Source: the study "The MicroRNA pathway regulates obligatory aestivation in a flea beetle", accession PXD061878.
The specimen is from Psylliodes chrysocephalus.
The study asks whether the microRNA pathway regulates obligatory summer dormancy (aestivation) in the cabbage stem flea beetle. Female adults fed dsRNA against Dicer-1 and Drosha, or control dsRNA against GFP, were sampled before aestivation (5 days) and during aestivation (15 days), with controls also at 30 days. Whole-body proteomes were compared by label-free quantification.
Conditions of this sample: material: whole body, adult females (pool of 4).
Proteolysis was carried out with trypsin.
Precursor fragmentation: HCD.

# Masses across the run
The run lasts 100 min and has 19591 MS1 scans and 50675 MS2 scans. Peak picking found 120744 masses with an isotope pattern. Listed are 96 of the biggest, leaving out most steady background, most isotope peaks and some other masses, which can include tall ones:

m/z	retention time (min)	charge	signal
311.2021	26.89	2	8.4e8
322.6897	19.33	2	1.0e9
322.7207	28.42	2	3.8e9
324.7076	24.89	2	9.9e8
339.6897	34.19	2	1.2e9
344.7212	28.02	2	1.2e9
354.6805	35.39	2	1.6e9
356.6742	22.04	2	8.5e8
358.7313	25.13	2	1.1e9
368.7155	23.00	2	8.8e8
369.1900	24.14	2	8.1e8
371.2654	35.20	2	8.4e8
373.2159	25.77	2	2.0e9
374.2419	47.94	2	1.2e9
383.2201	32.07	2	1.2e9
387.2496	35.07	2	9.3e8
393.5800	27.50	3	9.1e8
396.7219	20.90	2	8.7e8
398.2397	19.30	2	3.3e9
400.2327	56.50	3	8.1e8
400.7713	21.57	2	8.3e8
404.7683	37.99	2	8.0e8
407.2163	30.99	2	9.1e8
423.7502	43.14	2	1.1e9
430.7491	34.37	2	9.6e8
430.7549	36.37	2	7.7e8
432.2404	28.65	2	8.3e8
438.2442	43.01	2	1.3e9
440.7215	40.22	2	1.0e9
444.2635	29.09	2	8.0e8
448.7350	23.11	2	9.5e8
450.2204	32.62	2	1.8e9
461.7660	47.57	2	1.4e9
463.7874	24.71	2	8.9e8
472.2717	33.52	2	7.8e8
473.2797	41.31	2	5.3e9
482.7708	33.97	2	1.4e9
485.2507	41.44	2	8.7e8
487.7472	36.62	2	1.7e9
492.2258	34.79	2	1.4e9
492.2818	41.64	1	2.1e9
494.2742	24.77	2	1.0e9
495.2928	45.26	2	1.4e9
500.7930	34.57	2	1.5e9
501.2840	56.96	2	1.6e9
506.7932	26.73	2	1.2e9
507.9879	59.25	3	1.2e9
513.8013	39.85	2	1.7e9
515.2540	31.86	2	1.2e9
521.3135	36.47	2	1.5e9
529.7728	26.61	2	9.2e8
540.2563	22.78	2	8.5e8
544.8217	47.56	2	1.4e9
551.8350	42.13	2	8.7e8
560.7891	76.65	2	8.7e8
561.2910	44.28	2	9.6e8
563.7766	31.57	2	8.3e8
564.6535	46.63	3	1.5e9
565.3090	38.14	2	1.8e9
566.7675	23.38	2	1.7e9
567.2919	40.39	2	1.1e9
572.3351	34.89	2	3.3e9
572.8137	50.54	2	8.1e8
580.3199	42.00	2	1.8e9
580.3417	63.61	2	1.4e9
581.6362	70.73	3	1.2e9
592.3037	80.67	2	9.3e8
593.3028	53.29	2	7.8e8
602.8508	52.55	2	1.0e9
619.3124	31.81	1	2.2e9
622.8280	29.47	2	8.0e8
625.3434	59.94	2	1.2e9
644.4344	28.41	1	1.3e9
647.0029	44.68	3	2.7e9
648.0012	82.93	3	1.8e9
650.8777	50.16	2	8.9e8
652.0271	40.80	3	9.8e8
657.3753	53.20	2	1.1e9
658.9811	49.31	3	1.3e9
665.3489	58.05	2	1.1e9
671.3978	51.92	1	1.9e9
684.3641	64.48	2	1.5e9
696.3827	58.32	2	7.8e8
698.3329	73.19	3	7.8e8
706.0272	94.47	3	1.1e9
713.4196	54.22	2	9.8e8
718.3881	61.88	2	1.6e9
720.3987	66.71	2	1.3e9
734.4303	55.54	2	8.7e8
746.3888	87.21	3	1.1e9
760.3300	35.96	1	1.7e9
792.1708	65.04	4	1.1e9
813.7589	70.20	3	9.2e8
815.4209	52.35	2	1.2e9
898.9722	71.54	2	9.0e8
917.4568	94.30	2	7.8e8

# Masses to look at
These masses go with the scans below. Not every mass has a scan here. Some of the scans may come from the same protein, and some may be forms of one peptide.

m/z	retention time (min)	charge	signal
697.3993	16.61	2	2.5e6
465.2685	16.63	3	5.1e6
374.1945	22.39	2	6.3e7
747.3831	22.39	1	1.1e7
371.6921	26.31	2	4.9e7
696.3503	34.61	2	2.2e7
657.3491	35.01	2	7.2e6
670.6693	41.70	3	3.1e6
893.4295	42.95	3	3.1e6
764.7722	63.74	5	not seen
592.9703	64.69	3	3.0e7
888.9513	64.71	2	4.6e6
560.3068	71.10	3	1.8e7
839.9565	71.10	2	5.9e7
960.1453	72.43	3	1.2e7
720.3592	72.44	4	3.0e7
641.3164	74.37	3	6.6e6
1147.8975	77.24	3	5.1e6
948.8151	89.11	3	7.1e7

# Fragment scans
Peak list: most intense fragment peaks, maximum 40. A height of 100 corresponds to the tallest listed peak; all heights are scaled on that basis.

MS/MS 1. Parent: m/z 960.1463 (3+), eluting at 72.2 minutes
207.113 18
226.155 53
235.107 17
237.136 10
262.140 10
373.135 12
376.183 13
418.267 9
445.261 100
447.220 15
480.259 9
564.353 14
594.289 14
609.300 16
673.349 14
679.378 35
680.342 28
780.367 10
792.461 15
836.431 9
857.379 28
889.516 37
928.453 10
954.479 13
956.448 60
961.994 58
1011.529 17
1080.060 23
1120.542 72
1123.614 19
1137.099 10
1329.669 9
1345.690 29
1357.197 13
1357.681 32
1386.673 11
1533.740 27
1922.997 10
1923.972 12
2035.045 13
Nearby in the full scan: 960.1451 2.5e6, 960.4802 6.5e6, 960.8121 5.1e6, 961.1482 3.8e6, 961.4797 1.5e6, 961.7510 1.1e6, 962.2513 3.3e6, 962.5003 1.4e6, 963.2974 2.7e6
Top hit: AGEDFSIHVPYIGFPKPTAAWFANDK - 0.99
Source protein: non-specific serine/threonine protein kinase (PSYICH_LOCUS4557, A0A9P0CR31)
Marked peaks: int FS-CO (207.11), int PK (226.16), int FS (235.11), int HV (237.14), y2 (262.14), b4 (373.14), y3 (376.18), y4 (447.22), y5 (594.29), y12++ (673.35), y6 (780.37), b8 (857.38), a9 (928.45), precursor-NH3+++ (954.48), b9 (956.45), y17++ (961.99), y18++ (1011.53), y19++ (1080.06), y10 (1120.54), y12 (1345.69), b13 (1386.67), b14 (1533.74), y17 (1923.00)

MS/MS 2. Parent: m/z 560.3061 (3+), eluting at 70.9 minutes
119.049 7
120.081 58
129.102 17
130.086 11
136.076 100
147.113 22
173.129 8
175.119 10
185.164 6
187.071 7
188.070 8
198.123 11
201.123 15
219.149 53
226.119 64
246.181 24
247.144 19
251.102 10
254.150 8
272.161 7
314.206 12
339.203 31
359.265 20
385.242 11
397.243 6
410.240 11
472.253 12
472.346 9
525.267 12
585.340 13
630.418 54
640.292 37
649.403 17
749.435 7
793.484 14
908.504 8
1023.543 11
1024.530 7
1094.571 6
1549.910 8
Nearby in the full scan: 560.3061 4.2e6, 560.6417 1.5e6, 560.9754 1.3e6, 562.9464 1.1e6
Top hit: VFPQLADDYASIIVK - 0.99
Source protein: non-specific serine/threonine protein kinase (PSYICH_LOCUS4557, A0A9P0CR31)
Marked peaks: immonium F (120.08), y1-H2O (129.10), y1-NH3 (130.09), immonium Y (136.08), y1 (147.11), int SI-CO (173.13), int AD (187.07), int PQ-CO (198.12), int SI (201.12), a2 (219.15), int PQ (226.12), y2 (246.18), b2 (247.14), int ASI-H2O (254.15), int ASI (272.16), int SII (314.21), int PQL (339.20), y3 (359.27), int ASII (385.24), y7++ (397.24), int PQLA (410.24), b4 (472.25), y4 (472.35), int PQLAD (525.27), b5 (585.34), y6 (630.42), int PQLADD (640.29), y7 (793.48), y8 (908.50), y9 (1023.54), y10 (1094.57)

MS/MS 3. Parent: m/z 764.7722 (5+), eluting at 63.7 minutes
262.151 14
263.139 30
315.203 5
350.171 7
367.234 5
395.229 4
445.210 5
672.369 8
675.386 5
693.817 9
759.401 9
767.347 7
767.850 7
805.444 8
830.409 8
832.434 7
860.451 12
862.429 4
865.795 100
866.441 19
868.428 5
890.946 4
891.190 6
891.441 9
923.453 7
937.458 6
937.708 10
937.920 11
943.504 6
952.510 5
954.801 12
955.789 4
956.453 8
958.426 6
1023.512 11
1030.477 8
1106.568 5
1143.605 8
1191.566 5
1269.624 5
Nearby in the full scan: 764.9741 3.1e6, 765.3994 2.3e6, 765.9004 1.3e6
Top hit: AGEDFSIHVPYIGFPKPTAAWFANDKHLDESDSR picked at isotope +2 - 0.60
Source protein: non-specific serine/threonine protein kinase (PSYICH_LOCUS4557, A0A9P0CR31), if the peptide is right
Marked peaks: y2 (262.15), y12++ (693.82), y13++ (767.35), y13++ 13C (767.85), y22+++ (830.41), y25+++ (954.80), b9 (956.45), y8 (958.43), y18++ (1030.48)

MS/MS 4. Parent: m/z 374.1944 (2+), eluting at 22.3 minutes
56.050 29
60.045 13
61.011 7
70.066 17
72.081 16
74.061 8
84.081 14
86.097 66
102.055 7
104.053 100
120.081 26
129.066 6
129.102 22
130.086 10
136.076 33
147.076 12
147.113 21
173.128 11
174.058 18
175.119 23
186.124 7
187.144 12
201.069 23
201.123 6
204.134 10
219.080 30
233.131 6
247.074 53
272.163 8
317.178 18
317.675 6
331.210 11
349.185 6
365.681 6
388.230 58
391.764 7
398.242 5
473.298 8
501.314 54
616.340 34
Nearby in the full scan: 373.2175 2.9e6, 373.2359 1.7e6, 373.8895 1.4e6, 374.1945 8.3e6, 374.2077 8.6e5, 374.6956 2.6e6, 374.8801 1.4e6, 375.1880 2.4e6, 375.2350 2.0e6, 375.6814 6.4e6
Top hit: MDLGGVR - 0.99
Source protein: non-specific serine/threonine protein kinase (PSYICH_LOCUS4557, A0A9P0CR31)
Marked peaks: immonium V (72.08), immonium L/I (86.10), immonium M (104.05), y1 (175.12), a2 (219.08), b2 (247.07), y3 (331.21), precursor-NH3++ (365.68), y4 (388.23), y5 (501.31), y6 (616.34)

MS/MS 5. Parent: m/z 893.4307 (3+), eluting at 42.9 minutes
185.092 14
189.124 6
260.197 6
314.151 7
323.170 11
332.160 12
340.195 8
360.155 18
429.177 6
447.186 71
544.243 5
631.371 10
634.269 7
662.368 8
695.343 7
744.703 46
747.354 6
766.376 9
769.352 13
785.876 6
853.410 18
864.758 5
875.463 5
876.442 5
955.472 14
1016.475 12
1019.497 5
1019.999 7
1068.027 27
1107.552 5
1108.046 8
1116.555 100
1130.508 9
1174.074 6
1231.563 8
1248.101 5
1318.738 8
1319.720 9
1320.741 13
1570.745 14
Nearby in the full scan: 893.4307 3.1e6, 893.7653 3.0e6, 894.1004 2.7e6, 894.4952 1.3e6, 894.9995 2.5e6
Top hit: SPFDPPGAPNKPEITNYSASTC[Carbamidomethyl]SLK - 0.99
Source protein: non-specific serine/threonine protein kinase (PSYICH_LOCUS4557, A0A9P0CR31)
Marked peaks: b2 (185.09), y2 (260.20), b3-H2O (314.15), int PPGA (323.17), b3 (332.16), int PNK (340.20), int PFD (360.16), b4-H2O (429.18), b4 (447.19), b5 (544.24), y6 (695.34), y7 (766.38), b8 (769.35), y14++ (785.88), y8 (853.41), y17++ (955.47), y9 (1016.48), y19++ (1019.50), y19++ 13C (1020.00), y20++ (1068.03), y21-H2O++ (1107.55), y21-NH3++ (1108.05), y21++ (1116.56), y10 (1130.51), y22++ (1174.07), y11 (1231.56), y14 (1570.75)

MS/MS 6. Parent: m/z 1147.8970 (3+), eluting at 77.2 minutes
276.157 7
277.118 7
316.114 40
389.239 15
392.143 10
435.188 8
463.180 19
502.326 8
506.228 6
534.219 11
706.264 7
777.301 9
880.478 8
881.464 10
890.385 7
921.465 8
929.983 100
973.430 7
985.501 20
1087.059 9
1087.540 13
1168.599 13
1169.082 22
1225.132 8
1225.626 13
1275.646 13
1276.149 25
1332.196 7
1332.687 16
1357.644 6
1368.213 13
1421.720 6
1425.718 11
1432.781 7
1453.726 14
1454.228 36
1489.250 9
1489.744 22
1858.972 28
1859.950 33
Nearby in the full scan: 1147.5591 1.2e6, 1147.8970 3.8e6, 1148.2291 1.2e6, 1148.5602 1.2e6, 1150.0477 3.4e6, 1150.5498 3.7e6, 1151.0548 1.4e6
Top hit: ADEFAGDALTLYWQPPKDNGGAEITNYIIEK picked at isotope +2 - 0.60; else ADEFAGDALTLYWQ[Deamidated]PPKDNGGAEITNYIIEK picked at isotope +1 - 0.40
Either deamidation, or the instrument picked a heavier isotope.
Source protein: non-specific serine/threonine protein kinase (PSYICH_LOCUS4557, A0A9P0CR31)
Marked peaks (first sequence): y2 (276.16), int EF (277.12), b3 (316.11), y3 (389.24), int DEF (392.14), a4 (435.19), b4 (463.18), y4 (502.33), a5 (506.23), b5 (534.22), b7 (706.26), b8 (777.30), y7 (880.48), y16++ (881.46), b9 (890.39), y17-NH3++ (921.47), y17++ (929.98), b10-H2O (973.43), y18-NH3++ (985.50), y19++ (1087.06), y20++ (1168.60), y21++ (1225.13), y21++ 13C (1225.63), y22++ (1275.65), y22++ 13C (1276.15), y23++ (1332.20), y23++ 13C (1332.69), y13 (1421.72), y26++ (1453.73), y26++ 13C (1454.23), y27++ (1489.25), y27++ 13C (1489.74), y17 (1858.97)

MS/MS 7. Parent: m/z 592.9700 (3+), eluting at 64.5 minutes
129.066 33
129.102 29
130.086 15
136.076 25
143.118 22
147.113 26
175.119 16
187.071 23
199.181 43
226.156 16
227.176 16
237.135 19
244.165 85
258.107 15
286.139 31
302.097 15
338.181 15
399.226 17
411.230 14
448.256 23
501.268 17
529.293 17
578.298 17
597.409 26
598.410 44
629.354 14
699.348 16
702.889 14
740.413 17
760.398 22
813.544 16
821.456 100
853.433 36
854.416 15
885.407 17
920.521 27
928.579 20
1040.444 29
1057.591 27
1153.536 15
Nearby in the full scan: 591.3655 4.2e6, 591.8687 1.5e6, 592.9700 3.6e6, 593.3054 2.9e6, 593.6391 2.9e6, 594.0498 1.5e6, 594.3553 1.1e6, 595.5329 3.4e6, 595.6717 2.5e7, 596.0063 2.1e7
Compared with scan 1, this peptide measures about 1101.53 Da lighter. Moved by the same mass, divided by the ion's charge: scan 1's y12 to 244.17 (y2 here), y17 to 821.46 (y7 here), y17++ to 411.23 (y7++ here), y19++ to 529.29 (y9++ here).
Top hit: AGEDFSIHVPYIGFPK - 0.99
Source protein: non-specific serine/threonine protein kinase (PSYICH_LOCUS4557, A0A9P0CR31)
Marked peaks: b2 (129.07), y1-H2O (129.10), y1-NH3 (130.09), immonium Y (136.08), y1 (147.11), int GE (187.07), y2-H2O (226.16), int HV (237.14), y2 (244.17), b3 (258.11), int GED (302.10), int SIH (338.18), y7++ (411.23), y4 (448.26), y9++ (529.29), int PYIGF (578.30), y11++ (629.35), y12++ (702.89), y13++ (760.40), y7 (821.46), y15++ (853.43), y8 (920.52), y9 (1057.59)

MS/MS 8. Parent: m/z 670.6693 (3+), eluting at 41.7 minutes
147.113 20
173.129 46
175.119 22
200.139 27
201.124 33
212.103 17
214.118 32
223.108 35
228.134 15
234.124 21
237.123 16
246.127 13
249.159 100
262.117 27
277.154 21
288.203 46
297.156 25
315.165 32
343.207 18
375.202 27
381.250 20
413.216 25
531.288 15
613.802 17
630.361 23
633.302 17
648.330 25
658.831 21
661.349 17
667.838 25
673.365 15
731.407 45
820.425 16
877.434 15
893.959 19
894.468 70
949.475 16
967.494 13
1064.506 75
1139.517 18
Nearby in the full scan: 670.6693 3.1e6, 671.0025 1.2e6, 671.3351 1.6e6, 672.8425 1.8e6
Top hit: VNTYPTPNTQYTVQDLR - 0.99
Source protein: non-specific serine/threonine protein kinase (PSYICH_LOCUS4557, A0A9P0CR31)
Marked peaks: y1 (175.12), b2 (214.12), y2 (288.20), b3-H2O (297.16), b3 (315.17), y4 (531.29), y5 (630.36), y11-H2O++ (658.83), y11++ (667.84), y6 (731.41), y7-NH3 (877.43), y7 (894.47)

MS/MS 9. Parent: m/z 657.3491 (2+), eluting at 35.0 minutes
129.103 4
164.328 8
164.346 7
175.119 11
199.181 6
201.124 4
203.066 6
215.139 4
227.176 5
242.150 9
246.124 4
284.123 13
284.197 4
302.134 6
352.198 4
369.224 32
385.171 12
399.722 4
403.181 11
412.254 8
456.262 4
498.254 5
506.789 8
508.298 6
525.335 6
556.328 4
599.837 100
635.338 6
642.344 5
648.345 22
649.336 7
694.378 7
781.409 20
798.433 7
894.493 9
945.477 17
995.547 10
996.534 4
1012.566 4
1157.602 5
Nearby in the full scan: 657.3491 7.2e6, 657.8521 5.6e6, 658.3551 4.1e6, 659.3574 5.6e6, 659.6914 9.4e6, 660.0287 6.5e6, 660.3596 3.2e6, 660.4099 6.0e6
Top hit: DSVTLSWRPPR - 0.99
Source protein: non-specific serine/threonine protein kinase (PSYICH_LOCUS4557, A0A9P0CR31)
Marked peaks: y1 (175.12), int VT (201.12), b2 (203.07), int TL (215.14), b3-H2O (284.12), b3 (302.13), y3-NH3 (352.20), y3 (369.22), b4-H2O (385.17), y6++ (399.72), b4 (403.18), y7++ (456.26), b5-H2O (498.25), y8++ (506.79), y4-NH3 (508.30), y9++ (556.33), y10++ (599.84), precursor-H2O++ (648.35), y5-NH3 (694.38), y6-NH3 (781.41), y6 (798.43), y7-NH3 (894.49), b8 (945.48), y8-NH3 (995.55), y8 (1012.57)

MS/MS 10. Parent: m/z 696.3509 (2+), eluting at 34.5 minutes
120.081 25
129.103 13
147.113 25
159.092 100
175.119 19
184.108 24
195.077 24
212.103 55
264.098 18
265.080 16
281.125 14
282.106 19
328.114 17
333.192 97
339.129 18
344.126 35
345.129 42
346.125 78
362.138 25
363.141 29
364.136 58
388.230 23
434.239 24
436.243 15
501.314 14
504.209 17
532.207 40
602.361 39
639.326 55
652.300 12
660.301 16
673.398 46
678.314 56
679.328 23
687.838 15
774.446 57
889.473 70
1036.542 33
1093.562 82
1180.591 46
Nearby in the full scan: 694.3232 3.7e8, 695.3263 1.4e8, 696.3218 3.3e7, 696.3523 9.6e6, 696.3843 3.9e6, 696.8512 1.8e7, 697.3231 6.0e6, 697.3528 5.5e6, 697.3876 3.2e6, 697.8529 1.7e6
Top hit: NPSGFDTATINVR - 0.99
Source protein: non-specific serine/threonine protein kinase (PSYICH_LOCUS4557, A0A9P0CR31)
Marked peaks: immonium F (120.08), y1 (175.12), a2 (184.11), b2-NH3 (195.08), b2 (212.10), b3-H2O (281.13), b3-NH3 (282.11), b4-NH3 (339.13), y3 (388.23), y4 (501.31), int PSGFD (504.21), y5 (602.36), y12++ (639.33), y6 (673.40), precursor-NH3++ (687.84), y7 (774.45), y8 (889.47), y9 (1036.54), y10 (1093.56), y11 (1180.59)

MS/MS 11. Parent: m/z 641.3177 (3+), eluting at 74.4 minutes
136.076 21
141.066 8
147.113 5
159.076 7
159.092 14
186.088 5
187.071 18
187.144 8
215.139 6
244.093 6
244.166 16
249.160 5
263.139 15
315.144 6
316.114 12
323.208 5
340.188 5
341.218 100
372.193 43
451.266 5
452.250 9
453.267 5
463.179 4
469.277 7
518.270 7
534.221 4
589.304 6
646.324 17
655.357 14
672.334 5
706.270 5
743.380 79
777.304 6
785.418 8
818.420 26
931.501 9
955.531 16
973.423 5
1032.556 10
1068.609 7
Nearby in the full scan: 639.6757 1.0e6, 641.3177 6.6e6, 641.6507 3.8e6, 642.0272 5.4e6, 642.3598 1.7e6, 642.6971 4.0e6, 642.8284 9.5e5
Top hit: ADEFAGDALTLYWQPPK - 0.99
Source protein: non-specific serine/threonine protein kinase (PSYICH_LOCUS4557, A0A9P0CR31)
Marked peaks: immonium Y (136.08), y1 (147.11), a2 (159.08), immonium W (159.09), b2 (187.07), int LT-CO (187.14), int LT (215.14), int AGD (244.09), y2 (244.17), int WQ (315.14), b3 (316.11), y3-H2O (323.21), y3 (341.22), y4-H2O (451.27), y4-NH3 (452.25), b4 (463.18), y4 (469.28), b5 (534.22), y5 (655.36), b7 (706.27), b8 (777.30), y6 (818.42), y7 (931.50), b10-H2O (973.42), y8 (1032.56)

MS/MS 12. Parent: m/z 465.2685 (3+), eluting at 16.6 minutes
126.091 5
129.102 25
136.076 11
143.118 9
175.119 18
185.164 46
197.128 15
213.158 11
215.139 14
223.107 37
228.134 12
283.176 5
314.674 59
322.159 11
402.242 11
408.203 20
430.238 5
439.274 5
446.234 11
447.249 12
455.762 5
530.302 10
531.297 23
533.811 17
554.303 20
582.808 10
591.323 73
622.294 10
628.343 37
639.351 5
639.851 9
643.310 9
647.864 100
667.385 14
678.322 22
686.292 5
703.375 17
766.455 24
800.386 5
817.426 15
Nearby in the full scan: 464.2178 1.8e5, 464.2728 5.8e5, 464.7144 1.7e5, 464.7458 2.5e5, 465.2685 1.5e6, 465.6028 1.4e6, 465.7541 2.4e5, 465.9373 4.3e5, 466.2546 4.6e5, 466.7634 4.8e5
Top hit: VLDRPGKPENLR - 0.99
Source protein: non-specific serine/threonine protein kinase (PSYICH_LOCUS4557, A0A9P0CR31)
Marked peaks: y1 (175.12), a2 (185.16), b2 (213.16), int NL (228.13), int PGK (283.18), y5++ (314.67), y3 (402.24), int RPGK (439.27), y8-NH3++ (447.25), y8++ (455.76), y4 (531.30), y9++ (533.81), y10-NH3++ (582.81), y10++ (591.32), y5 (628.34), y11-NH3++ (639.35), y11++ (647.86), b7 (766.46)

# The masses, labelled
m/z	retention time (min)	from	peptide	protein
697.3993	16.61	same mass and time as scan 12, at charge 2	VLDRPGKPENLR	non-specific serine/threonine protein kinase (A0A9P0CR31)
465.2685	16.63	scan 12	VLDRPGKPENLR	non-specific serine/threonine protein kinase (A0A9P0CR31)
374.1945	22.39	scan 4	MDLGGVR	non-specific serine/threonine protein kinase (A0A9P0CR31)
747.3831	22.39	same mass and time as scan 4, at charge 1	MDLGGVR	non-specific serine/threonine protein kinase (A0A9P0CR31)
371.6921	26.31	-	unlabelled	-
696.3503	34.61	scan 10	NPSGFDTATINVR	non-specific serine/threonine protein kinase (A0A9P0CR31)
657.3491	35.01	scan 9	DSVTLSWRPPR	non-specific serine/threonine protein kinase (A0A9P0CR31)
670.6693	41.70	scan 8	VNTYPTPNTQYTVQDLR	non-specific serine/threonine protein kinase (A0A9P0CR31)
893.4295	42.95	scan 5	SPFDPPGAPNKPEITNYSASTC[Carbamidomethyl]SLK	non-specific serine/threonine protein kinase (A0A9P0CR31)
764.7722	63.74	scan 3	AGEDFSIHVPYIGFPKPTAAWFANDKHLDESDSR picked at isotope +2 (uncertain)	non-specific serine/threonine protein kinase (A0A9P0CR31), if the peptide is right
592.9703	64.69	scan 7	AGEDFSIHVPYIGFPK	non-specific serine/threonine protein kinase (A0A9P0CR31)
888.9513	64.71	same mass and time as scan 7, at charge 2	AGEDFSIHVPYIGFPK	non-specific serine/threonine protein kinase (A0A9P0CR31)
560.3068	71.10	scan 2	VFPQLADDYASIIVK	non-specific serine/threonine protein kinase (A0A9P0CR31)
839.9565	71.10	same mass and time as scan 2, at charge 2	VFPQLADDYASIIVK	non-specific serine/threonine protein kinase (A0A9P0CR31)
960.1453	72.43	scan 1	AGEDFSIHVPYIGFPKPTAAWFANDK	non-specific serine/threonine protein kinase (A0A9P0CR31)
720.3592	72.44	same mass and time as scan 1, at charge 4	AGEDFSIHVPYIGFPKPTAAWFANDK	non-specific serine/threonine protein kinase (A0A9P0CR31)
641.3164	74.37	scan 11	ADEFAGDALTLYWQPPK	non-specific serine/threonine protein kinase (A0A9P0CR31)
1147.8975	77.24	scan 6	ADEFAGDALTLYWQPPKDNGGAEITNYIIEK picked at isotope +2 (uncertain)	non-specific serine/threonine protein kinase (A0A9P0CR31)
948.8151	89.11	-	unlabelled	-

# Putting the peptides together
- Scans 1, 2, 4, 5, 6, 7, 8, 9, 10, 11 and 12: 11 peptides of non-specific serine/threonine protein kinase (PSYICH_LOCUS4557, A0A9P0CR31). These scans cover residues 6311-6335, 6364-6380, 6430-6440, 6519-6525, 6531-6556, 6565-6579 and 6595-6650 of its 8904 residues. Scan 3 may belong here too.